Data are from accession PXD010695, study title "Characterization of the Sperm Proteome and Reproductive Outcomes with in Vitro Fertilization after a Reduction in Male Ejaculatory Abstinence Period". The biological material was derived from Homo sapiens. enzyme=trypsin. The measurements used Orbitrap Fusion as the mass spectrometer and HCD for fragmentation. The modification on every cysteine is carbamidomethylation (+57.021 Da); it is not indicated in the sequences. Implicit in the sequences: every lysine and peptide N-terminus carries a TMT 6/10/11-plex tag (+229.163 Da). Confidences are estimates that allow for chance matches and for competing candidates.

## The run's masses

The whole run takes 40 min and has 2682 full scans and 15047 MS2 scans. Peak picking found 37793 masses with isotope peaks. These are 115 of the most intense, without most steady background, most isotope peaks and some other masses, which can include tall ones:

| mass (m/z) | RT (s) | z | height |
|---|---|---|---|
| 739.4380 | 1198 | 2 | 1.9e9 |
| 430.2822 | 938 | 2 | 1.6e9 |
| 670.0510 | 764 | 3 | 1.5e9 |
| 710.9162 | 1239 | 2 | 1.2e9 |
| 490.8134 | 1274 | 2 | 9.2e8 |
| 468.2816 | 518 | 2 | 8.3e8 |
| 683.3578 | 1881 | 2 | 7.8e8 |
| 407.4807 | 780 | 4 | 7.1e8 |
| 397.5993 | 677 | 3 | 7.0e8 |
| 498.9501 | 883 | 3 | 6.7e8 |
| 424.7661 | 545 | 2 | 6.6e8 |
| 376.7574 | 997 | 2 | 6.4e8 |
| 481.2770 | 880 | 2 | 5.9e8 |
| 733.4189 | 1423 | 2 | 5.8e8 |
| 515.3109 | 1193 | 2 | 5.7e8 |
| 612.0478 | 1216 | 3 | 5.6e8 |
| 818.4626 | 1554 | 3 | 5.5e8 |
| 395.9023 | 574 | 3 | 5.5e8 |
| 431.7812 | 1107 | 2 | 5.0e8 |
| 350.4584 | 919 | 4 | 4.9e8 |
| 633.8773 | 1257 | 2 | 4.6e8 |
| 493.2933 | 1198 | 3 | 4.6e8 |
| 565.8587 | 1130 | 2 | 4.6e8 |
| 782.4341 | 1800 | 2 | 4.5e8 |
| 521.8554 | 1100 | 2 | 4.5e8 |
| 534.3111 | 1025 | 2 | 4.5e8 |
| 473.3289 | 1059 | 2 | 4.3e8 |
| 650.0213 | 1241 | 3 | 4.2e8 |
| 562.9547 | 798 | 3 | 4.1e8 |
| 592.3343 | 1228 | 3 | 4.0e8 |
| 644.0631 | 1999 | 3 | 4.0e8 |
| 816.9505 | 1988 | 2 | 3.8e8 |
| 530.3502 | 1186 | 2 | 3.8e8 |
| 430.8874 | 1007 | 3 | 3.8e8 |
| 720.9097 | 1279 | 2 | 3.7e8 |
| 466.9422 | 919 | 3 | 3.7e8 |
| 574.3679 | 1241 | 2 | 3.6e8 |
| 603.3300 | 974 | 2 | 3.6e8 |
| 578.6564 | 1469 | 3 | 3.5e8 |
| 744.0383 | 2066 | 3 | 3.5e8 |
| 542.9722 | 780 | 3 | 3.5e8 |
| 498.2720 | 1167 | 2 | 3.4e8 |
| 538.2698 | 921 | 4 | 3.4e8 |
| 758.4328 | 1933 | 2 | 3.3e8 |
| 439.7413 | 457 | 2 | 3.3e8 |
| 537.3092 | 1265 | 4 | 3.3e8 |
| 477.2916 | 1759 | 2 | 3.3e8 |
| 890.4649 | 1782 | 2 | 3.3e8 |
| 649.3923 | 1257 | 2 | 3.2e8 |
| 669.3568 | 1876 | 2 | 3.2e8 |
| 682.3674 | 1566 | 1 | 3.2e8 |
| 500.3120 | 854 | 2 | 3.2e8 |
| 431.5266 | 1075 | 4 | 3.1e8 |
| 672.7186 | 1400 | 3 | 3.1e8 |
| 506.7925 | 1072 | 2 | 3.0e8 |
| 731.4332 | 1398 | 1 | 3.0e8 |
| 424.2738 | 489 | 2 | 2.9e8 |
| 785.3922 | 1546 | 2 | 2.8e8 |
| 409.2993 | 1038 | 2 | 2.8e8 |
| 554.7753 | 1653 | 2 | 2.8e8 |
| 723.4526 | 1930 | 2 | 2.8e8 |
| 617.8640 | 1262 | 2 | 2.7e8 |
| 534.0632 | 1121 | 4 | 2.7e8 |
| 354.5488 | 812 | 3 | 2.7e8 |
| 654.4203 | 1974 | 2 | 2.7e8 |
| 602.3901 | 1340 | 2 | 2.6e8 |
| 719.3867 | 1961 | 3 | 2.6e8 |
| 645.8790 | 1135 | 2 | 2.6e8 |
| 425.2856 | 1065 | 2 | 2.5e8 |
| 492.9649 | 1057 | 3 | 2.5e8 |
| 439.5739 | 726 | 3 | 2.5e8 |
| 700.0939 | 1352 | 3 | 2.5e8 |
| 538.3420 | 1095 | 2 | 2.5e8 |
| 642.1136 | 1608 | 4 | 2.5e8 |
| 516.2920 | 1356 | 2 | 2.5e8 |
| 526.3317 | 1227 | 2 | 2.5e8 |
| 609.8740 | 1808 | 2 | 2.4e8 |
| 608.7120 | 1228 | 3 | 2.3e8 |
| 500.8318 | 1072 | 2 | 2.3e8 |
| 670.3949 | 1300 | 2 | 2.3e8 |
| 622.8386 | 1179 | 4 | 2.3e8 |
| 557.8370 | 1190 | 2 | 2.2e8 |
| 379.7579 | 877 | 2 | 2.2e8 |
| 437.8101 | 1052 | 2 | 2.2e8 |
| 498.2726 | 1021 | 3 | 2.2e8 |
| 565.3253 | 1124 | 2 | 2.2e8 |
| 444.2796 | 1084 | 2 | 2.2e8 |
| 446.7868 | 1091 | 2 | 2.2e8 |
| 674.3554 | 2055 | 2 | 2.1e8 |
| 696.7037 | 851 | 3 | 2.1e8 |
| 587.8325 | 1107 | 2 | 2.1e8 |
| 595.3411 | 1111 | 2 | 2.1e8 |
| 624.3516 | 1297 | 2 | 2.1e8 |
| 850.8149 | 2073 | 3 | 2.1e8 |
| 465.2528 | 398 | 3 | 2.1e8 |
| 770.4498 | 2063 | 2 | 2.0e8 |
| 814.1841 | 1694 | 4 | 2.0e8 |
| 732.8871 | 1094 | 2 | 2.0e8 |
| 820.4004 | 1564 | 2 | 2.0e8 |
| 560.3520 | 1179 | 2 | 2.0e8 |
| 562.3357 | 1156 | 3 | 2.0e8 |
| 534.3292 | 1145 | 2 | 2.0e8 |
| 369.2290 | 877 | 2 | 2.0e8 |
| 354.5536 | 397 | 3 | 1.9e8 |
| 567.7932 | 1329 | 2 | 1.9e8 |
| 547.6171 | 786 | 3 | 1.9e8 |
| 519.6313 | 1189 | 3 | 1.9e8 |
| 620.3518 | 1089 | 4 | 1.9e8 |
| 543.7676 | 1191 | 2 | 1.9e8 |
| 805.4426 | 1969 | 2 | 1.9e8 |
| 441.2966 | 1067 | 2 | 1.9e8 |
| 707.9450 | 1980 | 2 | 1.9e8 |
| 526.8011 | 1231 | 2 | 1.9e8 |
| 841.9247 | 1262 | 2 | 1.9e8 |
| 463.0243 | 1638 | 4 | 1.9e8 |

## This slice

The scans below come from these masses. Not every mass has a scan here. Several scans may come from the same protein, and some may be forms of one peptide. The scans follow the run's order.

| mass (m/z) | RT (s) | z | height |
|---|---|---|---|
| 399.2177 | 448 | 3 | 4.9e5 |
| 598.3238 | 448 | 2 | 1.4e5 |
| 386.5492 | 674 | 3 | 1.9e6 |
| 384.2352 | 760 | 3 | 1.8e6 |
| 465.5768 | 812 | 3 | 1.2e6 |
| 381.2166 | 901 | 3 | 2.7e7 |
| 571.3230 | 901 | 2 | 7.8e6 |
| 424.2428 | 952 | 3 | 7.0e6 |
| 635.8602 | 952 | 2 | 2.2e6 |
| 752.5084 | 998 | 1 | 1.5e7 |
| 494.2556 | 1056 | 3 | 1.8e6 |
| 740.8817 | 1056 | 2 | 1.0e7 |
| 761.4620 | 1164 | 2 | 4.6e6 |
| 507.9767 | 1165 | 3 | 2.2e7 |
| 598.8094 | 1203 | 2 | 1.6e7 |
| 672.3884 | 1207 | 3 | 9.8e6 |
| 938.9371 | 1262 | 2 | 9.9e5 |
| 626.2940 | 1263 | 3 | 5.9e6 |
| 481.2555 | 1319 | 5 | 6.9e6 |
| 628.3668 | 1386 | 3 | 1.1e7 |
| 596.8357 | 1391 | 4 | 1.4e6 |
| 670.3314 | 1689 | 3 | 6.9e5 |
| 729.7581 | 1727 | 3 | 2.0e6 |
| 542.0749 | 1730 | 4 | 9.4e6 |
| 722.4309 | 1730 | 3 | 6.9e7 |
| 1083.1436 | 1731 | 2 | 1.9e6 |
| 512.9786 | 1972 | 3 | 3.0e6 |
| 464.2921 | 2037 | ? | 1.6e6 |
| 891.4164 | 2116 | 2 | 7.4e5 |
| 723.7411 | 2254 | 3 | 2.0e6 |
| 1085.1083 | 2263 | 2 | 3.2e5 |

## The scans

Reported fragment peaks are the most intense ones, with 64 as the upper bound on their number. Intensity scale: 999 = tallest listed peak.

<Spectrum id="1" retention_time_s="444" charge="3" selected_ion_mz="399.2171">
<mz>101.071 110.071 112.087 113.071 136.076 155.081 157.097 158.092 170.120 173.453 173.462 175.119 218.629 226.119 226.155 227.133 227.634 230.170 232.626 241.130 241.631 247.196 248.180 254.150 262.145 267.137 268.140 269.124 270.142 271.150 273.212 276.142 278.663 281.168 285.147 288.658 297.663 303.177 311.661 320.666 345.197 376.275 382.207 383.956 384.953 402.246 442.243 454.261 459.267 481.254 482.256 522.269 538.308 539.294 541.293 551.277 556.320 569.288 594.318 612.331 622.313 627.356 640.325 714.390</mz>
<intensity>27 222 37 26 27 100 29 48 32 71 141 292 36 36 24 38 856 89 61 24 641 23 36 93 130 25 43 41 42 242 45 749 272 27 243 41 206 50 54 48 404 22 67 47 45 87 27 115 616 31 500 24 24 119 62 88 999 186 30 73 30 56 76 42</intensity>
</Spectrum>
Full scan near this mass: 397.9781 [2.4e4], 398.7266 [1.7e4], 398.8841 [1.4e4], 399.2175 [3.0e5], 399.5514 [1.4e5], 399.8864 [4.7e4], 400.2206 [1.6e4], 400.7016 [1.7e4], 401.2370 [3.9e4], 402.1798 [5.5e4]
Assigned peaks: 175.12 -> y1 | 303.18 -> y2 | 402.25 -> y3 | 459.27 -> y4 | 556.32 -> y5 | 278.66 -> y5(2+) | 627.36 -> y6 | 714.39 -> y7 | 345.20 -> b1 | 482.26 -> b2 | 241.63 -> b2(2+) | 569.29 -> b3 | 285.15 -> b3(2+) | 640.33 -> b4 | 320.67 -> b4(2+) | 158.09 -> y1-NH3 | 442.24 -> y4-NH3 | 539.29 -> y5-NH3 | 232.63 -> b2-H2O(2+) | 551.28 -> b3-H2O | 276.14 -> b3-H2O(2+) | 622.31 -> b4-H2O | 311.66 -> b4-H2O(2+) | 454.26 -> a2 | 541.29 -> a3 | 612.33 -> a4 | 155.08 -> internal PG | 157.10 -> internal GV | 226.12 -> internal APG | 254.15 -> internal PGV | 382.21 -> internal PGVQ | 101.07 -> immonium Q | 110.07 -> immonium H | 112.09 -> immonium R-NH3 | 230.17 -> whole tag
Matches:
#1 DHSAPGVQR (prob. 99%)
From: Cytosolic phospholipase A2 delta (PLA2G4D, Q86XP0)

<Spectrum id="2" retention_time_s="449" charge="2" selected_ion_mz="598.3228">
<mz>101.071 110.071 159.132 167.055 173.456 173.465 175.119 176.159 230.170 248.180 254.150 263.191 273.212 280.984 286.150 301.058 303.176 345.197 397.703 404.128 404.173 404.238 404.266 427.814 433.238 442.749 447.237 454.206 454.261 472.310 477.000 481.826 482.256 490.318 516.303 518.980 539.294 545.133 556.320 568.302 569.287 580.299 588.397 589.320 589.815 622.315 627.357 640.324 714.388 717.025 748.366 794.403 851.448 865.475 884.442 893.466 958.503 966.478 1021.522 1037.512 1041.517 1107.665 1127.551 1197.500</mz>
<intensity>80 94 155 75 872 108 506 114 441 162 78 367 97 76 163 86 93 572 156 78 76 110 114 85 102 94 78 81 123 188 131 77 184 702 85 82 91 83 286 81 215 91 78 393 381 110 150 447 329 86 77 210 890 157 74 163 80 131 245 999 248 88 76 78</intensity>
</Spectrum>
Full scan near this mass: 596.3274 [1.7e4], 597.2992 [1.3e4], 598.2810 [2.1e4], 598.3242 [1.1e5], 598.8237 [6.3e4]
Same neutral mass as scan 1, in a different charge state and at about the same time. The peaks in common include scan 1's b2, b3, b4, y1, y2, y5, y6 and y7.
Assigned peaks: 175.12 -> y1 | 303.18 -> y2 | 556.32 -> y5 | 627.36 -> y6 | 714.39 -> y7 | 851.45 -> y8 | 345.20 -> b1 | 482.26 -> b2 | 569.29 -> b3 | 640.32 -> b4 | 794.40 -> b6 | 397.70 -> b6(2+) | 893.47 -> b7 | 447.24 -> b7(2+) | 1021.52 -> b8 | 286.15 -> y2-NH3 | 539.29 -> y5-NH3 | 622.32 -> b4-H2O | 454.26 -> a2 | 865.48 -> a7 | 589.32 -> precursor-H2O(2+) | 589.82 -> precursor-NH3(2+) | 254.15 -> internal PGV | 101.07 -> immonium Q | 110.07 -> immonium H | 230.17 -> whole tag
Matches:
#1 DHSAPGVQR (prob. 99%)
From: Cytosolic phospholipase A2 delta (PLA2G4D, Q86XP0)

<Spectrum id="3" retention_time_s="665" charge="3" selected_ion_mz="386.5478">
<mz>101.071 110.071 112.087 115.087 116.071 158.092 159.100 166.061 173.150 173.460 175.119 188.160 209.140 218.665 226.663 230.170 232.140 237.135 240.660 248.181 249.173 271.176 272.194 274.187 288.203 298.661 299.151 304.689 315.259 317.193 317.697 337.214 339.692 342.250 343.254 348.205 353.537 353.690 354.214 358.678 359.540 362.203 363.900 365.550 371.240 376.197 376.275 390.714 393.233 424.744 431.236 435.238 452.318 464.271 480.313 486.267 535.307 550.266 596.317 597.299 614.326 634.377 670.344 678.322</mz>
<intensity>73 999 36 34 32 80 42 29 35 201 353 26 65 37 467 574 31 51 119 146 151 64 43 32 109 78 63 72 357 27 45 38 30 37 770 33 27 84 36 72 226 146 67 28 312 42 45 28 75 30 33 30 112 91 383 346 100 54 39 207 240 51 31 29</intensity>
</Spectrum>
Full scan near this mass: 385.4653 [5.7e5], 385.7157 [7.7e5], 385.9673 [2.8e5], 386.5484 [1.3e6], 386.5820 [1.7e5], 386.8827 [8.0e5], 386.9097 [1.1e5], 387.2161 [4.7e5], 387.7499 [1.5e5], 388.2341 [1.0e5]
Assigned peaks: 175.12 -> y1 | 288.20 -> y2 | 435.24 -> y3 | 550.27 -> y4 | 678.32 -> y5 | 343.25 -> b1 | 480.31 -> b2 | 240.66 -> b2(2+) | 304.69 -> b3(2+) | 362.20 -> b4(2+) | 158.09 -> y1-NH3 | 271.18 -> y2-NH3 | 371.24 -> y3-CH4SO | 486.27 -> y4-CH4SO | 614.33 -> y5-CH4SO | 353.69 -> b4-NH3(2+) | 315.26 -> a1 | 452.32 -> a2 | 101.07 -> immonium Q | 110.07 -> immonium H | 112.09 -> immonium R-NH3 | 230.17 -> whole tag
Matches:
#1 IHQDM[+15.9949]IR (prob. 98%)
From: Proteasome activator complex subunit 4 (PSME4, Q14997) (or a close relative)

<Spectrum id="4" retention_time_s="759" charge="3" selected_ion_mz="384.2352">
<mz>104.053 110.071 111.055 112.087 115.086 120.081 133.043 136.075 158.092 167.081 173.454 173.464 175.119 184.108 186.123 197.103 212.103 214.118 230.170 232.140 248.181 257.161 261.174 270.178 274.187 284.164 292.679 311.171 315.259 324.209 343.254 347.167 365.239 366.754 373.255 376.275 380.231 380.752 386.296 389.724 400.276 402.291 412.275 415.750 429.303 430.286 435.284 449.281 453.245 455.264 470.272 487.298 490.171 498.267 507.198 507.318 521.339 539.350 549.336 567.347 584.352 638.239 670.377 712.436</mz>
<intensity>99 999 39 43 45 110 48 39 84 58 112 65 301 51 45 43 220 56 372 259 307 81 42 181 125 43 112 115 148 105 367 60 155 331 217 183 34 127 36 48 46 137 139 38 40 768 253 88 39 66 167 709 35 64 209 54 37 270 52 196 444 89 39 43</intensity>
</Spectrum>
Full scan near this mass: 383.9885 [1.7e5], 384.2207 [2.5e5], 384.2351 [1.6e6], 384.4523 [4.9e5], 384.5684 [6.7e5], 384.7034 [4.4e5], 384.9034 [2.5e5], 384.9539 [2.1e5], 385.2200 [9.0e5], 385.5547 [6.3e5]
Assigned peaks: 175.12 -> y1 | 274.19 -> y2 | 373.26 -> y3 | 487.30 -> y4 | 584.35 -> y5 | 292.68 -> y5(2+) | 343.25 -> b1 | 430.29 -> b2 | 567.35 -> b3 | 389.72 -> b5(2+) | 158.09 -> y1-NH3 | 257.16 -> y2-NH3 | 470.27 -> y4-NH3 | 284.16 -> y5-NH3(2+) | 412.28 -> b2-H2O | 549.34 -> b3-H2O | 315.26 -> a1 | 402.29 -> a2 | 539.35 -> a3 | 184.11 -> internal PN-CO | 186.12 -> internal NV-CO | 212.10 -> internal PN | 214.12 -> internal NV | 311.17 -> internal PNV | 110.07 -> immonium H | 112.09 -> immonium R-NH3 | 230.17 -> whole tag
Matches:
#1 LSHPNVVR (prob. 99%)
From: eIF-2-alpha kinase GCN2 (EIF2AK4, Q9P2K8)

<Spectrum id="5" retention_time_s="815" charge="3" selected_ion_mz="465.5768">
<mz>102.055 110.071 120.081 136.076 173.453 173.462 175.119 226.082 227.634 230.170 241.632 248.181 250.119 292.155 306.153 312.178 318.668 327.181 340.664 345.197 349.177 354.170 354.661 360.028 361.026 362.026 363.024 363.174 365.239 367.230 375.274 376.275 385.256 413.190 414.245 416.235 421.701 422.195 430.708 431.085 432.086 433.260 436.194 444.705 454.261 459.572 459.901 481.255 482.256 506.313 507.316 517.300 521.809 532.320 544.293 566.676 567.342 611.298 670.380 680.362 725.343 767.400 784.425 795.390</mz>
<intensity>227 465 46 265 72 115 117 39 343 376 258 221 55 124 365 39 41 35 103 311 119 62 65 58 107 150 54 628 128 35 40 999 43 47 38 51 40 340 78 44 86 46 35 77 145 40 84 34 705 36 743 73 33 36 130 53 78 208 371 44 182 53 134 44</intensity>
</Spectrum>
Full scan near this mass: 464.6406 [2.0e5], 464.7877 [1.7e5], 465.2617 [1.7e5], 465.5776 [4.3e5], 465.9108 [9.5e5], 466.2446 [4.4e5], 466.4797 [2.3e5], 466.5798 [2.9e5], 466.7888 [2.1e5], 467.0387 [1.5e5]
Assigned peaks: 376.28 -> y1 | 507.32 -> y2 | 670.38 -> y3 | 784.43 -> y4 | 345.20 -> b1 | 482.26 -> b2 | 241.63 -> b2(2+) | 611.30 -> b3 | 306.15 -> b3(2+) | 725.34 -> b4 | 363.17 -> b4(2+) | 444.71 -> b5(2+) | 327.18 -> y3-NH3(2+) | 767.40 -> y4-NH3 | 354.17 -> b4-H2O(2+) | 354.66 -> b4-NH3(2+) | 436.19 -> b5-NH3(2+) | 454.26 -> a2 | 459.57 -> precursor-H2O(3+) | 459.90 -> precursor-NH3(3+) | 102.06 -> immonium E | 110.07 -> immonium H | 136.08 -> immonium Y | 230.17 -> whole tag
Matches:
#1 DHENYMK (prob. 99%)
From: Protein-L-isoaspartate O-methyltransferase domain-containing protein 1 (PCMTD1, Q96MG8)

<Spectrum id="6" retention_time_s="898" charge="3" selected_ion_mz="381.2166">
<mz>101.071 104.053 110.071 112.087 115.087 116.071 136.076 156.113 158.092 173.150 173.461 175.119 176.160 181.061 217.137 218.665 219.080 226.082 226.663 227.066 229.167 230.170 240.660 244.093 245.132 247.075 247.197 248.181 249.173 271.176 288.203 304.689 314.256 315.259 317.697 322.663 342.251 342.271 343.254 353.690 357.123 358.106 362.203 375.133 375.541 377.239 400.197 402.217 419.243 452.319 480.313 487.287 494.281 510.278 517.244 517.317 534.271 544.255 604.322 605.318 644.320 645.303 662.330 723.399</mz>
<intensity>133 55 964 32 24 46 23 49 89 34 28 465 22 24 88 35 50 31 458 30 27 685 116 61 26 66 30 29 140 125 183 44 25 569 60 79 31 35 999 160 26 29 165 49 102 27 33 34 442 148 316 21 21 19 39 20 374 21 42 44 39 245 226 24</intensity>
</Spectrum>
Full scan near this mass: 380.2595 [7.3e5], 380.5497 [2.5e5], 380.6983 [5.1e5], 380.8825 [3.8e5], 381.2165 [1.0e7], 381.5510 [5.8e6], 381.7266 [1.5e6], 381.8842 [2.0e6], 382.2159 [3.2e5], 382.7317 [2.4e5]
Compared with scan 3, this peptide measures about 15.99 Da lighter. Recurring here: that scan's b1, b2, b2(2+), b3(2+), b4(2+), y1 and y2. Shifted by that mass: that scan's y3 to 419.24, y4 to 534.27, y5 to 662.33.
Assigned peaks: 175.12 -> y1 | 288.20 -> y2 | 419.24 -> y3 | 534.27 -> y4 | 662.33 -> y5 | 400.20 -> y6(2+) | 343.25 -> b1 | 480.31 -> b2 | 240.66 -> b2(2+) | 304.69 -> b3(2+) | 723.40 -> b4 | 362.20 -> b4(2+) | 158.09 -> y1-NH3 | 271.18 -> y2-NH3 | 402.22 -> y3-NH3 | 517.24 -> y4-NH3 | 644.32 -> y5-H2O | 645.30 -> y5-NH3 | 322.66 -> y5-H2O(2+) | 353.69 -> b4-NH3(2+) | 315.26 -> a1 | 452.32 -> a2 | 375.54 -> precursor-NH3(3+) | 217.14 -> internal MI-CO | 219.08 -> internal DM-CO | 244.09 -> internal QD | 245.13 -> internal MI | 247.08 -> internal DM | 375.13 -> internal QDM | 101.07 -> immonium Q | 104.05 -> immonium M | 110.07 -> immonium H | 112.09 -> immonium R-NH3 | 230.17 -> whole tag
Matches:
#1 IHQDMIR (prob. 98%)
From: Proteasome activator complex subunit 4 (PSME4, Q14997) (or a close relative)

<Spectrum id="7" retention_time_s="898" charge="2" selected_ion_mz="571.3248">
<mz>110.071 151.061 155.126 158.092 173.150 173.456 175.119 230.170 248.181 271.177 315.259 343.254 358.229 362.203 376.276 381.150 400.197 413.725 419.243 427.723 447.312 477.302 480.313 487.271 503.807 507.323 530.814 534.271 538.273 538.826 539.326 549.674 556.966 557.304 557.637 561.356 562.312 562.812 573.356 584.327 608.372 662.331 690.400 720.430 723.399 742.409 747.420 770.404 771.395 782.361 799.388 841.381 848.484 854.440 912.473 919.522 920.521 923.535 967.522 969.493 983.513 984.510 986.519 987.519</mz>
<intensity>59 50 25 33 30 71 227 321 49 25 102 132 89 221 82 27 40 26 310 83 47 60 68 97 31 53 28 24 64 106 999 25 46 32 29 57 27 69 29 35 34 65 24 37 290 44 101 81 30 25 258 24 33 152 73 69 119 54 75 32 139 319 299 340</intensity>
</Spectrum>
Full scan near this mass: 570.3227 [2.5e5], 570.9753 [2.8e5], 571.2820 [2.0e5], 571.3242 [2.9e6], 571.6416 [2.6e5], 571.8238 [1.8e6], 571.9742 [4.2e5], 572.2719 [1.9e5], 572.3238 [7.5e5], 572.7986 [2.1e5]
The same neutral mass as scan 6, in a different charge state and at about the same time. Recurring here: scan 6's b2, b4, b4(2+), y1, y3, y4, y5 and y6(2+).
Assigned peaks: 175.12 -> y1 | 419.24 -> y3 | 534.27 -> y4 | 662.33 -> y5 | 799.39 -> y6 | 400.20 -> y6(2+) | 343.25 -> b1 | 480.31 -> b2 | 608.37 -> b3 | 723.40 -> b4 | 362.20 -> b4(2+) | 854.44 -> b5 | 427.72 -> b5(2+) | 967.52 -> b6 | 158.09 -> y1-NH3 | 271.18 -> y2-NH3 | 782.36 -> y6-NH3 | 315.26 -> a1 | 562.31 -> precursor-H2O(2+) | 562.81 -> precursor-NH3(2+) | 381.15 -> internal HQD | 110.07 -> immonium H | 230.17 -> whole tag
Matches:
#1 IHQDMIR (prob. 90%)
From: Proteasome activator complex subunit 4 (PSME4, Q14997) (or a close relative)

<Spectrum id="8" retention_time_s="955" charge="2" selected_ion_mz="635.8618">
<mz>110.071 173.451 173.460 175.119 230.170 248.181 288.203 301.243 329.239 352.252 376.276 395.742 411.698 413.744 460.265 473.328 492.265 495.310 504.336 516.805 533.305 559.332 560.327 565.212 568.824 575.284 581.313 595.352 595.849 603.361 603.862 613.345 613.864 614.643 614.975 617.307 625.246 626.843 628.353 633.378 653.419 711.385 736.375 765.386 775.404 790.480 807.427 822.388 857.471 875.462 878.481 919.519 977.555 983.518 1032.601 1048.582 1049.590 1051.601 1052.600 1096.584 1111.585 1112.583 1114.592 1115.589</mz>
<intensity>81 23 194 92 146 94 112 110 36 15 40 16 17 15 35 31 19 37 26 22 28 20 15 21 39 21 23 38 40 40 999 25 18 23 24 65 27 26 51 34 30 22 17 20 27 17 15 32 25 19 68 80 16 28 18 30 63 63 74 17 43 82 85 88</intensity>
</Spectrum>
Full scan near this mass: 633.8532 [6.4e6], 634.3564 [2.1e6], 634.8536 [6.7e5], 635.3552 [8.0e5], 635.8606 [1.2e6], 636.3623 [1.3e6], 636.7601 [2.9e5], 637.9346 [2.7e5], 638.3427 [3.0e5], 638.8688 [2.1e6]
Assigned peaks: 175.12 -> y1 | 288.20 -> y2 | 329.24 -> b1 | 983.52 -> b6 | 492.27 -> b6(2+) | 878.48 -> y7-CH4SO | 653.42 -> b4-CH4SO | 790.48 -> b5-CH4SO | 919.52 -> b6-CH4SO | 1032.60 -> b7-CH4SO | 301.24 -> a1 | 603.86 -> precursor-CH4SO(2+) | 110.07 -> immonium H | 230.17 -> whole tag
Matches:
#1 VM[+15.9949]LQHELR (prob. 90%)
From: Proteasome activator complex subunit 4 (PSME4, Q14997)

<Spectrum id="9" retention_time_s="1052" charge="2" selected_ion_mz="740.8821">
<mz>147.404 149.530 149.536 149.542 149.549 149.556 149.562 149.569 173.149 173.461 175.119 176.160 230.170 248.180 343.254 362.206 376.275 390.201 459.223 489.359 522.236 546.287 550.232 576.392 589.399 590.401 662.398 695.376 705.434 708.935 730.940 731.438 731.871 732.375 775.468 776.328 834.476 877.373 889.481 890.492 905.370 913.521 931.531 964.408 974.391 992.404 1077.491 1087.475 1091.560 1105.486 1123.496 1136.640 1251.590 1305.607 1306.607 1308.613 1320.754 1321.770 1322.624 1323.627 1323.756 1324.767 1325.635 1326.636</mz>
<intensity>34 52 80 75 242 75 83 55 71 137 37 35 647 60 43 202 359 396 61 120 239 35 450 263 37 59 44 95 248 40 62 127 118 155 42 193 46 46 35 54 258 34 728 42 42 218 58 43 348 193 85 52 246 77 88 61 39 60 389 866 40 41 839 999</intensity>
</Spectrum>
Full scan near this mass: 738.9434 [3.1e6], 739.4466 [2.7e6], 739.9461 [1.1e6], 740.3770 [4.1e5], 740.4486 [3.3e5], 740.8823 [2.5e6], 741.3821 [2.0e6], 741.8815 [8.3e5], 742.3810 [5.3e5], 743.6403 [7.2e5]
Assigned peaks: 376.28 -> y1 | 489.36 -> y2 | 576.39 -> y3 | 705.43 -> y4 | 834.48 -> y5 | 931.53 -> y6 | 1091.56 -> y7 | 546.29 -> y7(2+) | 390.20 -> b1 | 550.23 -> b2 | 776.33 -> b4 | 905.37 -> b5 | 992.40 -> b6 | 1105.49 -> b7 | 913.52 -> y6-H2O | 974.39 -> b6-H2O | 1087.48 -> b7-H2O | 362.21 -> a1 | 522.24 -> a2 | 877.37 -> a5 | 964.41 -> a6 | 1077.49 -> a7 | 731.87 -> precursor-H2O(2+) | 732.38 -> precursor-NH3(2+) | 230.17 -> whole tag
Matches:
#1 CCPEESLK (prob. 99%)
From: Proteasome activator complex subunit 4 (PSME4, Q14997)

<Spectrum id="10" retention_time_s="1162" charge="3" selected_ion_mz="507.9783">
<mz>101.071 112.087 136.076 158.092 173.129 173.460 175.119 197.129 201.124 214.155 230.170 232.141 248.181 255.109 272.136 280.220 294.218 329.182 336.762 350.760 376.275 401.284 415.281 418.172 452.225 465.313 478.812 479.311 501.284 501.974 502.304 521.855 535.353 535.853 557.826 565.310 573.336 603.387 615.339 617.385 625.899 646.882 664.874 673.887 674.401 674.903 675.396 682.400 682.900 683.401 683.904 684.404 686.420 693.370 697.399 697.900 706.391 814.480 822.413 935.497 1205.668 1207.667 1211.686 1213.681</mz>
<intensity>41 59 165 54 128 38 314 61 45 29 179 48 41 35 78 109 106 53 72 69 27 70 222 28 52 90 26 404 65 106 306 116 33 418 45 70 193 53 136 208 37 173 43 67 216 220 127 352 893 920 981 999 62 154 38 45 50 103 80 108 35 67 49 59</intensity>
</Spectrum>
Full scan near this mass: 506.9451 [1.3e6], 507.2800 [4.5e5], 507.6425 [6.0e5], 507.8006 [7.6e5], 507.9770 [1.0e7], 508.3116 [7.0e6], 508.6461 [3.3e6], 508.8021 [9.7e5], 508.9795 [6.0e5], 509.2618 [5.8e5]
Assigned peaks: 175.12 -> y1 | 452.23 -> y3 | 565.31 -> y4 | 693.37 -> y5 | 822.41 -> y6 | 935.50 -> y7 | 294.22 -> b1(2+) | 350.76 -> b2(2+) | 415.28 -> b3(2+) | 479.31 -> b4(2+) | 535.85 -> b5(2+) | 617.39 -> b6(2+) | 674.40 -> b7(2+) | 158.09 -> y1-NH3 | 272.14 -> y2-NH3 | 501.97 -> precursor-H2O(3+) | 502.30 -> precursor-NH3(3+) | 101.07 -> immonium Q | 112.09 -> immonium R-NH3 | 136.08 -> immonium Y | 230.17 -> whole tag | 674.90 -> b7(2+) iso1
Matches:
#1 KLEQLYNR (prob. 99%)
From: DCN1-like protein 1 (DCUN1D1, Q96GG9)

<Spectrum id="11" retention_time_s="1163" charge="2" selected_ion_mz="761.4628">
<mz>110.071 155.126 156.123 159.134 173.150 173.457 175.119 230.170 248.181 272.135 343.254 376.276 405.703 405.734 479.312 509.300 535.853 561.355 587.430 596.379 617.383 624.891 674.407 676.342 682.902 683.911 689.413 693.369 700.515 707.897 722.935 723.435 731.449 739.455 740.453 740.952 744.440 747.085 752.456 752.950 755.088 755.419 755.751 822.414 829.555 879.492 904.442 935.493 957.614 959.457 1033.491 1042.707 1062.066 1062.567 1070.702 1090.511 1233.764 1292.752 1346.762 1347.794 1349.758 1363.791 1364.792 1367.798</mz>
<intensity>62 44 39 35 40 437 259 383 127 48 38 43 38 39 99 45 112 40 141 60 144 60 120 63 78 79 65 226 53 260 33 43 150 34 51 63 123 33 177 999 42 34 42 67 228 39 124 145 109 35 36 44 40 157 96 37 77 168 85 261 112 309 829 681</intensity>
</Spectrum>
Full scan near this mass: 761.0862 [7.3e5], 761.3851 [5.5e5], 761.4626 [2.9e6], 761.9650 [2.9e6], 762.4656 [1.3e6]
The same neutral mass as scan 10, at another charge and at about the same time. Recurring here: that scan's b4(2+), b5(2+), b6(2+), b7(2+), y1, y5, y6 and y7.
Assigned peaks: 175.12 -> y1 | 693.37 -> y5 | 822.41 -> y6 | 935.49 -> y7 | 587.43 -> b1 | 700.52 -> b2 | 829.56 -> b3 | 957.61 -> b4 | 479.31 -> b4(2+) | 1070.70 -> b5 | 535.85 -> b5(2+) | 1233.76 -> b6 | 617.38 -> b6(2+) | 1347.79 -> b7 | 674.41 -> b7(2+) | 272.14 -> y2-NH3 | 676.34 -> y5-NH3 | 1042.71 -> a5 | 752.46 -> precursor-H2O(2+) | 752.95 -> precursor-NH3(2+) | 230.17 -> whole tag
Matches:
#1 KLEQLYNR (prob. 99%)
From: DCN1-like protein 1 (DCUN1D1, Q96GG9)

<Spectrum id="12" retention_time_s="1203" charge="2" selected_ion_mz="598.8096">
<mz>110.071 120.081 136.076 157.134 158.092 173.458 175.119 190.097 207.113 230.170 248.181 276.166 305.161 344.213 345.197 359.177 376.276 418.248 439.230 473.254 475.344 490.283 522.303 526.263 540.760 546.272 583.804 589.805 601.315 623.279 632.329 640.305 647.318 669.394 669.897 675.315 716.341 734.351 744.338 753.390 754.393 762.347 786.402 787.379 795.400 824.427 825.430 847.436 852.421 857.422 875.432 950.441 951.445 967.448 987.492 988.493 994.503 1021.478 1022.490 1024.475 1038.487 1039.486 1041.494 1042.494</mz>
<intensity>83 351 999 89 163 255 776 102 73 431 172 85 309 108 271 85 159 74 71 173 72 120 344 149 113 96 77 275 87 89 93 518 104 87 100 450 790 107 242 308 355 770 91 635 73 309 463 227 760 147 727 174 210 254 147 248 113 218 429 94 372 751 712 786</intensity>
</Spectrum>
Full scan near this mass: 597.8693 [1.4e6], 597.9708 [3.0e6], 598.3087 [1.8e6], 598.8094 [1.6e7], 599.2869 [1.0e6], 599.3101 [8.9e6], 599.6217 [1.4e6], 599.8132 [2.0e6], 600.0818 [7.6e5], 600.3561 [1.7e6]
Assigned peaks: 175.12 -> y1 | 522.30 -> y4 | 795.40 -> y7 | 852.42 -> y8 | 345.20 -> b1 | 546.27 -> b4 | 675.32 -> b5 | 762.35 -> b6 | 875.43 -> b7 | 158.09 -> y1-NH3 | 305.16 -> y2-NH3 | 418.25 -> y3-NH3 | 744.34 -> b6-H2O | 857.42 -> b7-H2O | 647.32 -> a5 | 734.35 -> a6 | 847.44 -> a7 | 589.81 -> precursor-H2O(2+) | 120.08 -> immonium F | 230.17 -> whole tag
Matches:
#1 N[+0.9840]GGSESLFR (prob. 99%)
From: CMT1A duplicated region transcript 15 protein (CDRT15, Q96T59) (or a close relative)

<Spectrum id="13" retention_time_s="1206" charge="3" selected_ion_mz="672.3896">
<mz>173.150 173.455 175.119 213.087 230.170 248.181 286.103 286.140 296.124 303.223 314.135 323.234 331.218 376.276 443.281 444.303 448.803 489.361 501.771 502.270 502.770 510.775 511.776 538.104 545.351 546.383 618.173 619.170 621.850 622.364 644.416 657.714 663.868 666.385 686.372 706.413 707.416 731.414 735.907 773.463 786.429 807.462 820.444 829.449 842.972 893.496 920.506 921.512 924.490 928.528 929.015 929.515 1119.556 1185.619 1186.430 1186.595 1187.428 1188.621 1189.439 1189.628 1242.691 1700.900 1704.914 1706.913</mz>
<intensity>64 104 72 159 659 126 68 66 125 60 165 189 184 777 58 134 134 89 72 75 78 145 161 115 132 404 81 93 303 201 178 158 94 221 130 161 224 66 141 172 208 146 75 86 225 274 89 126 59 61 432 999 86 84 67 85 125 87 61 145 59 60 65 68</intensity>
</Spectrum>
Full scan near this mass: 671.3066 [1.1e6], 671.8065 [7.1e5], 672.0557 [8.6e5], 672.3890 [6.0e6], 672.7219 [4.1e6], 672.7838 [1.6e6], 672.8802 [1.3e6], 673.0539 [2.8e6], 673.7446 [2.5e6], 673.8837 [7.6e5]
Assigned peaks: 376.28 -> y1 | 448.80 -> y3(2+) | 1242.69 -> y6 | 621.85 -> y6(2+) | 686.37 -> y7(2+) | 735.91 -> y8(2+) | 786.43 -> y9(2+) | 842.97 -> y10(2+) | 331.22 -> b1 | 444.30 -> b2 | 545.35 -> b3 | 644.42 -> b4 | 773.46 -> b5 | 1119.56 -> b8 | 820.44 -> b10(2+) | 303.22 -> a1 | 666.39 -> precursor-H2O(3+) | 286.14 -> internal VEG | 230.17 -> whole tag
Matches:
#1 TLTVEGCEYKK (prob. 99%)
From: Proteasome activator complex subunit 4 (PSME4, Q14997)

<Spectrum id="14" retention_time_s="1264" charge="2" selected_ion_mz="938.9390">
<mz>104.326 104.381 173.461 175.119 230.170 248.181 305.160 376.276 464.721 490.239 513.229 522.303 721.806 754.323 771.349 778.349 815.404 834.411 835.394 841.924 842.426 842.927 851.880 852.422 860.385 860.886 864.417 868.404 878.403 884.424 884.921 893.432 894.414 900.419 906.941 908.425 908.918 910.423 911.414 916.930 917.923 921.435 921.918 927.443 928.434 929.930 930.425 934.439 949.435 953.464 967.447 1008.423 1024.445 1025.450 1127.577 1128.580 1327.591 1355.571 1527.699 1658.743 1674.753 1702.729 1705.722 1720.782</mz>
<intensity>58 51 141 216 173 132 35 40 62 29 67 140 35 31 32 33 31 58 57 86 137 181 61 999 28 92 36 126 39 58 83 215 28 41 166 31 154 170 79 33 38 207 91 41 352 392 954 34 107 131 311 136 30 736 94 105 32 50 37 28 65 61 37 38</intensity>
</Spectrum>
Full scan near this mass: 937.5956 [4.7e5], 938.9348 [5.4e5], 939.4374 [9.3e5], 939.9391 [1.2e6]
Relative to scan 12, the neutral mass is about 680.26 Da heavier. Shared peaks include that scan's y1, y4 and y8. Moved by the same mass: that scan's b1 to 1025.45 (b6 here), b5 to 1355.57 (b10 here).
Assigned peaks: 175.12 -> y1 | 522.30 -> y4 | 852.42 -> y8 | 967.45 -> y9 | 754.32 -> b4 | 910.42 -> b5 | 1025.45 -> b6 | 1355.57 -> b10 | 721.81 -> b11(2+) | 778.35 -> b12(2+) | 851.88 -> b13(2+) | 305.16 -> y2-NH3 | 834.41 -> y8-H2O | 835.39 -> y8-NH3 | 949.44 -> y9-H2O | 1008.42 -> b6-NH3 | 929.93 -> precursor-H2O(2+) | 930.43 -> precursor-NH3(2+) | 230.17 -> whole tag
Matches:
#1 GCCFRN[+0.9840]GGSESLFR (prob. 99%)
From: CMT1A duplicated region transcript 15 protein (CDRT15, Q96T59) (or a close relative)

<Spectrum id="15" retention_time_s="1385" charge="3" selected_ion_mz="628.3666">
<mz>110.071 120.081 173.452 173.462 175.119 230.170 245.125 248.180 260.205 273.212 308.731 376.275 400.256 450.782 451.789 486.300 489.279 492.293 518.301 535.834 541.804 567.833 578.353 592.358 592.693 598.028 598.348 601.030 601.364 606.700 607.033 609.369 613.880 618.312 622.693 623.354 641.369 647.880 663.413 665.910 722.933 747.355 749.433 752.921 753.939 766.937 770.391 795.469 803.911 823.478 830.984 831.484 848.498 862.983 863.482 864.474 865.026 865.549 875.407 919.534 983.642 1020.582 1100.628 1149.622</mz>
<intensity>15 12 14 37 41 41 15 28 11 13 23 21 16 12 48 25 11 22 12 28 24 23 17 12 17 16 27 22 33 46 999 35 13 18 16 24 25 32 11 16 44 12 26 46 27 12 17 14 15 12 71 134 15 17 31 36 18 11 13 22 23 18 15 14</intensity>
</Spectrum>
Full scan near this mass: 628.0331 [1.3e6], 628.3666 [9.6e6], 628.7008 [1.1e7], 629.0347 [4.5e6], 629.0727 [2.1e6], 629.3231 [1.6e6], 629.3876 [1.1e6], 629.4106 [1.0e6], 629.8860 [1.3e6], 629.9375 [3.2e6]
Assigned peaks: 175.12 -> y1 | 489.28 -> y4 | 749.43 -> y6 | 848.50 -> y7 | 919.53 -> y8 | 1020.58 -> y9 | 1149.62 -> y10 | 753.94 -> y11(2+) | 518.30 -> b5(2+) | 567.83 -> b6(2+) | 641.37 -> b7(2+) | 245.13 -> y2-NH3 | 607.03 -> precursor-CH4SO(3+) | 622.69 -> precursor-NH3(3+) | 120.08 -> immonium F | 230.17 -> whole tag
Matches:
#1 M[+15.9949]KETAVFINISR (prob. 99%)
From: Glyoxylate reductase/hydroxypyruvate reductase (GRHPR, Q9UBQ7)

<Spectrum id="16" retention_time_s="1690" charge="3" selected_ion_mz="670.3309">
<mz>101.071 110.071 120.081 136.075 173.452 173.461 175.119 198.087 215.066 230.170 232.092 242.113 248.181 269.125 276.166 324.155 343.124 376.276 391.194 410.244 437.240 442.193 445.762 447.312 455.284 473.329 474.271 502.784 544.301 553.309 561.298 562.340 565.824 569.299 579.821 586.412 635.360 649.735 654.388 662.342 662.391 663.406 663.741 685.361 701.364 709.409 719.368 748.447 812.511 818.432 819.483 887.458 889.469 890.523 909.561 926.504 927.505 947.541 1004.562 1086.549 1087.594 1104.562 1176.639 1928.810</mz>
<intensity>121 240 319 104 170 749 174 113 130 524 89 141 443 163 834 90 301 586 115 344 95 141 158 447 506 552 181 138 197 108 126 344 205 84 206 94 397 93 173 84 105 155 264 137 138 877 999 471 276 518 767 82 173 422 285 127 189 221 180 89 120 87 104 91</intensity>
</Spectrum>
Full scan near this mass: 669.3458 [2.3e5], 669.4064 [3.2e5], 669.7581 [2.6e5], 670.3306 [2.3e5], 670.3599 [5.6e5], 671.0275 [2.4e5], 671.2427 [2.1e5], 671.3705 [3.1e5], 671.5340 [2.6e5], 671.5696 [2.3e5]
Assigned peaks: nothing assigned
Matches: no reliable match

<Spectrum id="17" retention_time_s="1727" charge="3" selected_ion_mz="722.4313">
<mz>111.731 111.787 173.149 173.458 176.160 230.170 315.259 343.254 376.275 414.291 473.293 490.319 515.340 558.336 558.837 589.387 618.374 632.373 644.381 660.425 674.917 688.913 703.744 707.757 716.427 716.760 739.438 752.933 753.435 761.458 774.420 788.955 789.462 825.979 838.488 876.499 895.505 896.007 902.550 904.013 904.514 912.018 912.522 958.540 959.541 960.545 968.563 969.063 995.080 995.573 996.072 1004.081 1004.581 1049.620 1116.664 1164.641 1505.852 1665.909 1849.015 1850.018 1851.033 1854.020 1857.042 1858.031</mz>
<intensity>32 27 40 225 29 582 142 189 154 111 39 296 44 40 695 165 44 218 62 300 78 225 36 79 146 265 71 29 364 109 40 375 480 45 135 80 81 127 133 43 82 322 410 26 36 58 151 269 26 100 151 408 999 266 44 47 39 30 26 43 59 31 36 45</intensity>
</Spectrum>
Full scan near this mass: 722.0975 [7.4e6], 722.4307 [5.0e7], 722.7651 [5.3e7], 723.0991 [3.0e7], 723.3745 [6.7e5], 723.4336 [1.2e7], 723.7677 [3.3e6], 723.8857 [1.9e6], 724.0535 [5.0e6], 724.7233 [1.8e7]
Assigned peaks: 376.28 -> y1 | 490.32 -> y2 | 589.39 -> y3 | 660.43 -> y4 | 789.46 -> y5 | 902.55 -> y6 | 1049.62 -> y7 | 1164.64 -> y8 | 761.46 -> y9(2+) | 825.98 -> y10(2+) | 876.50 -> y11(2+) | 912.02 -> y12(2+) | 343.25 -> b1 | 414.29 -> b2 | 515.34 -> b3 | 644.38 -> b4 | 1116.66 -> b6 | 558.84 -> b6(2+) | 632.37 -> b7(2+) | 688.91 -> b8(2+) | 1505.85 -> b9 | 753.44 -> b9(2+) | 788.96 -> b10(2+) | 838.49 -> b11(2+) | 895.51 -> b12(2+) | 473.29 -> y2-NH3 | 315.26 -> a1 | 716.43 -> precursor-H2O(3+) | 716.76 -> precursor-NH3(3+) | 230.17 -> whole tag | 896.01 -> b12(2+) iso1 | 912.52 -> y12(2+) iso1
Matches:
#1 IATEKDFLEAVNK (prob. 99%)
From: 26S proteasome regulatory subunit 7 (PSMC2, P35998)

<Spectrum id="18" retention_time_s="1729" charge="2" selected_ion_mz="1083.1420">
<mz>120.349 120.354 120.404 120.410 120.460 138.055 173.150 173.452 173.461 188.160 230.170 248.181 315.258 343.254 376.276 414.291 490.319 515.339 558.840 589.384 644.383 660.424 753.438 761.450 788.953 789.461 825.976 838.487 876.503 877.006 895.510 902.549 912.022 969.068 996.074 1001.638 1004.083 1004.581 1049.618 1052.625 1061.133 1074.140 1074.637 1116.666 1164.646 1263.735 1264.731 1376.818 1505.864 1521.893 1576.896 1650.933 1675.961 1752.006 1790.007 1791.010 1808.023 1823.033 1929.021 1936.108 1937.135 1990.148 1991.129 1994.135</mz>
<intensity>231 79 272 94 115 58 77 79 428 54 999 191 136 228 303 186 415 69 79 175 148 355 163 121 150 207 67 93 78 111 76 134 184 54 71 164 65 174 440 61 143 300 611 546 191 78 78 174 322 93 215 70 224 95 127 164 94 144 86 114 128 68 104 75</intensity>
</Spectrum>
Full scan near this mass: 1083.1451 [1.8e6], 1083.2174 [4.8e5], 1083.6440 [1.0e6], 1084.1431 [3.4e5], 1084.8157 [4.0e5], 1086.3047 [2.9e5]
Same neutral mass as scan 17, at another charge and at about the same time. Shared peaks include scan 17's y5, y6, y7, y8, y9(2+), y10(2+), y11(2+) and y12(2+).
Assigned peaks: 376.28 -> y1 | 490.32 -> y2 | 589.38 -> y3 | 660.42 -> y4 | 789.46 -> y5 | 902.55 -> y6 | 1049.62 -> y7 | 1164.65 -> y8 | 1521.89 -> y9 | 761.45 -> y9(2+) | 1650.93 -> y10 | 825.98 -> y10(2+) | 1752.01 -> y11 | 876.50 -> y11(2+) | 1823.03 -> y12 | 912.02 -> y12(2+) | 343.25 -> b1 | 414.29 -> b2 | 515.34 -> b3 | 644.38 -> b4 | 1001.64 -> b5 | 1116.67 -> b6 | 558.84 -> b6(2+) | 1263.74 -> b7 | 1376.82 -> b8 | 1505.86 -> b9 | 753.44 -> b9(2+) | 1576.90 -> b10 | 788.95 -> b10(2+) | 1675.96 -> b11 | 838.49 -> b11(2+) | 1790.01 -> b12 | 895.51 -> b12(2+) | 315.26 -> a1 | 1074.14 -> precursor-H2O(2+) | 1074.64 -> precursor-NH3(2+) | 230.17 -> whole tag | 877.01 -> y11(2+) iso1 | 1264.73 -> b7 iso1 | 1791.01 -> b12 iso1
Matches:
#1 IATEKDFLEAVNK (prob. 99%)
From: 26S proteasome regulatory subunit 7 (PSMC2, P35998)

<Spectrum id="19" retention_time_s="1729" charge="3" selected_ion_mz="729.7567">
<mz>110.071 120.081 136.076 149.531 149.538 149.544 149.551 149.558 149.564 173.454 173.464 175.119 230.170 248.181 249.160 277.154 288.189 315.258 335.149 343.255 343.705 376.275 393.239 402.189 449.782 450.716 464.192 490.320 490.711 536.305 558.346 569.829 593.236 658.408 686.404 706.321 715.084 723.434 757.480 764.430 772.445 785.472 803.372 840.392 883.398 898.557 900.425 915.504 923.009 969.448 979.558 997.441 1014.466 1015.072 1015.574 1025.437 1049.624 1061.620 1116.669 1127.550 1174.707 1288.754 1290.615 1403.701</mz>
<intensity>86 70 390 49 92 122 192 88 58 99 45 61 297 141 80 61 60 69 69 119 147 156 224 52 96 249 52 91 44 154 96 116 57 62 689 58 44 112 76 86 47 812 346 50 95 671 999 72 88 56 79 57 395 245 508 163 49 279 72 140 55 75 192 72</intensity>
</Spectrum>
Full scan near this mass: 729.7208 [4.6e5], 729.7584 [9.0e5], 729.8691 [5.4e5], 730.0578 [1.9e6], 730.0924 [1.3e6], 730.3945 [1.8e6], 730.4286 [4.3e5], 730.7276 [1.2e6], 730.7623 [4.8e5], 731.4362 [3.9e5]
Assigned peaks: 376.28 -> y1 | 490.32 -> y2 | 536.31 -> y7(2+) | 772.45 -> y9(2+) | 923.01 -> y12(2+) | 343.26 -> b1 | 1116.67 -> b6 | 764.43 -> b9(2+) | 315.26 -> a1 | 120.08 -> immonium F | 230.17 -> whole tag
Matches:
#1 IATEKDFLEAVNK + a sodium ion in place of a proton (+21.982 Da) (site open) (prob. 35%)
#2 other (prob. 65%)
From: 26S proteasome regulatory subunit 7 (PSMC2, P35998), if the peptide is right

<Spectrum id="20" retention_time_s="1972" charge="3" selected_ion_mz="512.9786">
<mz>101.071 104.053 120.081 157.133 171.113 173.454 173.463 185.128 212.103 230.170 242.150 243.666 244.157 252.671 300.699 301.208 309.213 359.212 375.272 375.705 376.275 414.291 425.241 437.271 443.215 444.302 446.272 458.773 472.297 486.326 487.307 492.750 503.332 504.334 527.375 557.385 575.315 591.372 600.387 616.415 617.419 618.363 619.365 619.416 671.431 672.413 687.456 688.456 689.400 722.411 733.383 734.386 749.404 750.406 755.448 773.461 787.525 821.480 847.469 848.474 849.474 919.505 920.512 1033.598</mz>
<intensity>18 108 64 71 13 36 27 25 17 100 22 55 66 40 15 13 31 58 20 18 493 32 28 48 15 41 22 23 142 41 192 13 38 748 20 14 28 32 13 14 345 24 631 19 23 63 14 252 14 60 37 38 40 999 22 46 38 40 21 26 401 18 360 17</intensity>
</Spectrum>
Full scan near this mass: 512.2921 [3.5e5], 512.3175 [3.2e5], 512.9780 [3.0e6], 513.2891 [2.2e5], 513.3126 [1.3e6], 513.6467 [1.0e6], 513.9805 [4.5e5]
Assigned peaks: 376.28 -> y1 | 504.33 -> y2 | 252.67 -> y2(2+) | 617.42 -> y3 | 309.21 -> y3(2+) | 688.46 -> y4 | 787.53 -> y5 | 359.21 -> b1 | 472.30 -> b2 | 619.37 -> b3 | 750.41 -> b4 | 849.47 -> b5 | 920.51 -> b6 | 1033.60 -> b7 | 486.33 -> y2-H2O | 487.31 -> y2-NH3 | 244.16 -> y2-NH3(2+) | 600.39 -> y3-NH3 | 300.70 -> y3-NH3(2+) | 671.43 -> y4-NH3 | 444.30 -> a2 | 591.37 -> a3 | 722.41 -> a4 | 821.48 -> a5 | 157.13 -> internal AL-CO | 171.11 -> internal VA | 185.13 -> internal AL | 242.15 -> internal LQ | 101.07 -> immonium Q | 104.05 -> immonium M | 120.08 -> immonium F | 230.17 -> whole tag
Matches:
#1 EIFMVALQK (prob. 99%)
From: Proteasome activator complex subunit 4 (PSME4, Q14997)

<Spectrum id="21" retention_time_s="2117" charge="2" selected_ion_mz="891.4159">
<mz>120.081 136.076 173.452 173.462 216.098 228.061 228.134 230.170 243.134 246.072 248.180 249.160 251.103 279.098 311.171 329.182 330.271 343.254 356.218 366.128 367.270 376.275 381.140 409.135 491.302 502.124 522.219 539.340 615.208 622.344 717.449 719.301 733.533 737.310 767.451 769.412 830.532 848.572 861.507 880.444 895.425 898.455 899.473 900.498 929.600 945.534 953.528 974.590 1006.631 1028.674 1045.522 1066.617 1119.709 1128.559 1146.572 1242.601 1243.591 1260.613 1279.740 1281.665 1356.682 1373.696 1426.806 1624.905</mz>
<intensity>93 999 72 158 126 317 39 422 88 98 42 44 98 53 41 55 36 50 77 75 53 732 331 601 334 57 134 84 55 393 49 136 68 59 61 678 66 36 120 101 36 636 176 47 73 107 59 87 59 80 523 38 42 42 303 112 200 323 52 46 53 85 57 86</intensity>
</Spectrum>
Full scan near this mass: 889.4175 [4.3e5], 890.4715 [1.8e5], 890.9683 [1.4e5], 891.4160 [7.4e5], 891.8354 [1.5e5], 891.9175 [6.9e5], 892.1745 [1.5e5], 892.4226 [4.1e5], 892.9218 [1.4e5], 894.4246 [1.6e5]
Assigned peaks: nothing assigned
Matches: no peptide assigned

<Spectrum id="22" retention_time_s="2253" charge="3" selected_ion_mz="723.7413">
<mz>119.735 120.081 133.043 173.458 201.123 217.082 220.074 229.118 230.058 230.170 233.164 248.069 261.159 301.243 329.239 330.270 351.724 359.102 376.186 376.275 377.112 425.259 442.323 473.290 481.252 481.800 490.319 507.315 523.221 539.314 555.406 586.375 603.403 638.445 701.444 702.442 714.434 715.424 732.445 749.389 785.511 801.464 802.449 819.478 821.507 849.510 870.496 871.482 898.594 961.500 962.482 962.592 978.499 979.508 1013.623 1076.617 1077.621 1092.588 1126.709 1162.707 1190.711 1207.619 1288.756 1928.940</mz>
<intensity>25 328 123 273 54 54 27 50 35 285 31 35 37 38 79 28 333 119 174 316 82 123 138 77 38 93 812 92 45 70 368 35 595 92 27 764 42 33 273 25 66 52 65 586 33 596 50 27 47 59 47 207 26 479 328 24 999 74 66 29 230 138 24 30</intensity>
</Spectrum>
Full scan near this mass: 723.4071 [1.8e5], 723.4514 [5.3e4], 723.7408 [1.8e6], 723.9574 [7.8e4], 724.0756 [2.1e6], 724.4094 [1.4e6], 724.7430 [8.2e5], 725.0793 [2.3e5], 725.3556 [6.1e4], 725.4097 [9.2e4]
Assigned peaks: 376.28 -> y1 | 490.32 -> y2 | 603.40 -> y3 | 732.45 -> y4 | 819.48 -> y5 | 979.51 -> y6 | 1092.59 -> y7 | 1207.62 -> y8 | 329.24 -> b1 | 442.32 -> b2 | 555.41 -> b3 | 702.44 -> b4 | 849.51 -> b5 | 962.59 -> b6 | 1077.62 -> b7 | 1190.71 -> b8 | 473.29 -> y2-NH3 | 586.38 -> y3-NH3 | 714.43 -> y4-H2O | 715.42 -> y4-NH3 | 801.46 -> y5-H2O | 802.45 -> y5-NH3 | 961.50 -> y6-H2O | 962.48 -> y6-NH3 | 481.25 -> y6-H2O(2+) | 638.45 -> b4-CH4SO | 785.51 -> b5-CH4SO | 898.59 -> b6-CH4SO | 1013.62 -> b7-CH4SO | 1126.71 -> b8-CH4SO | 301.24 -> a1 | 1162.71 -> a8 | 201.12 -> internal LD-CO | 217.08 -> internal SE | 220.07 -> internal CS-CO | 229.12 -> internal LD | 230.06 -> internal CS-H2O | 233.16 -> internal FL-CO | 248.07 -> internal CS | 261.16 -> internal FL | 359.10 -> internal CSE-H2O | 376.19 -> internal FLD | 377.11 -> internal CSE | 523.22 -> internal M[+15.9949]FLD | 120.08 -> immonium F | 133.04 -> immonium C(cam) | 230.17 -> whole tag
Matches:
#1 VLLM[+15.9949]FLDICSELNK (prob. 99%)
From: Sperm acrosome-associated protein 9 (SPACA9, Q96E40)

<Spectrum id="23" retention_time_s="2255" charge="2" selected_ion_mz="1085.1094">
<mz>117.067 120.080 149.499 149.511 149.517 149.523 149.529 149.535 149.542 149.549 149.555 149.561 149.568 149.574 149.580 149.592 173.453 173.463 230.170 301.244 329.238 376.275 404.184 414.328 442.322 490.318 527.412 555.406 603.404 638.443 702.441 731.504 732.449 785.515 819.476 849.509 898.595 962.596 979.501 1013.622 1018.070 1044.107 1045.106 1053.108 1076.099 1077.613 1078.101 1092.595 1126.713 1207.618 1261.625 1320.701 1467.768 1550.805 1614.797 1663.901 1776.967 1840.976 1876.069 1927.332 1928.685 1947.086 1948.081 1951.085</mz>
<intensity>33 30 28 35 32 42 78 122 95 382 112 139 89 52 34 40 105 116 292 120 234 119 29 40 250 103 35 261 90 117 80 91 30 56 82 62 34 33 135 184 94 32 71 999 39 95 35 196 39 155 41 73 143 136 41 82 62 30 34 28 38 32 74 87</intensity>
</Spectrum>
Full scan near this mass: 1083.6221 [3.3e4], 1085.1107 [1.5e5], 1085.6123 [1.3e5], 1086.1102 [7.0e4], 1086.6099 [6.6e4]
The same neutral mass as scan 22, in a different charge state and at about the same time. The peaks in common include scan 22's y1, y2, y3, y4, y5, y6, y7 and y8.
Assigned peaks: 376.28 -> y1 | 490.32 -> y2 | 603.40 -> y3 | 732.45 -> y4 | 819.48 -> y5 | 979.50 -> y6 | 1092.60 -> y7 | 1207.62 -> y8 | 1320.70 -> y9 | 1467.77 -> y10 | 1614.80 -> y11 | 1840.98 -> y13 | 329.24 -> b1 | 442.32 -> b2 | 555.41 -> b3 | 702.44 -> b4 | 849.51 -> b5 | 962.60 -> b6 | 1077.61 -> b7 | 1550.81 -> y11-CH4SO | 1663.90 -> y12-CH4SO | 1776.97 -> y13-CH4SO | 638.44 -> b4-CH4SO | 785.52 -> b5-CH4SO | 898.60 -> b6-CH4SO | 1013.62 -> b7-CH4SO | 1126.71 -> b8-CH4SO | 301.24 -> a1 | 414.33 -> a2 | 527.41 -> a3 | 1053.11 -> precursor-CH4SO(2+) | 1076.10 -> precursor-H2O(2+) | 120.08 -> immonium F | 230.17 -> whole tag
Matches:
#1 VLLM[+15.9949]FLDICSELNK (prob. 99%)
From: Sperm acrosome-associated protein 9 (SPACA9, Q96E40)

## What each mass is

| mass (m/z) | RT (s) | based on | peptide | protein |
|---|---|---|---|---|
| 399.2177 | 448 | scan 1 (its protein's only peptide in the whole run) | DHSAPGVQR | PLA2G4D (rests on one peptide) |
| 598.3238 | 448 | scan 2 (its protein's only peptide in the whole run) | DHSAPGVQR | PLA2G4D (rests on one peptide) |
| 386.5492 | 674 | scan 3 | IHQDM[+15.9949]IR | PSME4 (or a close relative) |
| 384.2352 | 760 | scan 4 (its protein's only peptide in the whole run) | LSHPNVVR | EIF2AK4 (rests on one peptide) |
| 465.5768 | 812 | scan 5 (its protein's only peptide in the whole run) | DHENYMK | PCMTD1 (rests on one peptide) |
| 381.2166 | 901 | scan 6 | IHQDMIR | PSME4 (or a close relative) |
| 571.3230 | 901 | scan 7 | IHQDMIR | PSME4 (or a close relative) |
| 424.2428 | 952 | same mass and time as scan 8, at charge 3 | VM[+15.9949]LQHELR | PSME4 |
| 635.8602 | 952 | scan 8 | VM[+15.9949]LQHELR | PSME4 |
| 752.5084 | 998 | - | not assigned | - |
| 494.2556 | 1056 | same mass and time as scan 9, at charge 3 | CCPEESLK | PSME4 |
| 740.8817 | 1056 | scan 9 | CCPEESLK | PSME4 |
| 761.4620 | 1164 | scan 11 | KLEQLYNR | DCUN1D1 |
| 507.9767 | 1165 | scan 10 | KLEQLYNR | DCUN1D1 |
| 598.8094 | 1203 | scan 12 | N[+0.9840]GGSESLFR | CDRT15 (or a close relative) |
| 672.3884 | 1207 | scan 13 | TLTVEGCEYKK | PSME4 |
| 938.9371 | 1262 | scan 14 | GCCFRN[+0.9840]GGSESLFR | CDRT15 (or a close relative) |
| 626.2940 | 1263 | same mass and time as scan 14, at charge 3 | GCCFRN[+0.9840]GGSESLFR | CDRT15 (or a close relative) |
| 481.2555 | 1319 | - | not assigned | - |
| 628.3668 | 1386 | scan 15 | M[+15.9949]KETAVFINISR | GRHPR |
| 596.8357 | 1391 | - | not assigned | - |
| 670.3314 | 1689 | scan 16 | not assigned | - |
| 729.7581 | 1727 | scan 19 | IATEKDFLEAVNK with a sodium ion in place of a proton (+21.982 Da); the site is not settled (only a guess) | PSMC2, if the peptide is right |
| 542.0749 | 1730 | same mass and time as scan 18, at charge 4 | IATEKDFLEAVNK | PSMC2 |
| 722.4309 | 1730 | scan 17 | IATEKDFLEAVNK | PSMC2 |
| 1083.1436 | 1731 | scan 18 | IATEKDFLEAVNK | PSMC2 |
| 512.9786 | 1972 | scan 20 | EIFMVALQK | PSME4 |
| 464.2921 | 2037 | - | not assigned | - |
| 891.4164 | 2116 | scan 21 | not assigned | - |
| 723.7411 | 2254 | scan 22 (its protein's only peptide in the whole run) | VLLM[+15.9949]FLDICSELNK | SPACA9 (rests on one peptide) |
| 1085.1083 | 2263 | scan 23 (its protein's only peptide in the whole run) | VLLM[+15.9949]FLDICSELNK | SPACA9 (rests on one peptide) |

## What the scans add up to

- Scans 3, 6, 7, 8, 9, 13 and 20: 5 peptides of Proteasome activator complex subunit 4 (PSME4, Q14997). These scans cover residues 600-608, 637-644 and 944-969 of its 1843 residues. 1 of the peptides could also come from a close relative.
- Scans 12 and 14: 2 peptides of CMT1A duplicated region transcript 15 protein (CDRT15, Q96T59). These scans cover residues 11-24 of its 188 residues. Each could also come from a close relative.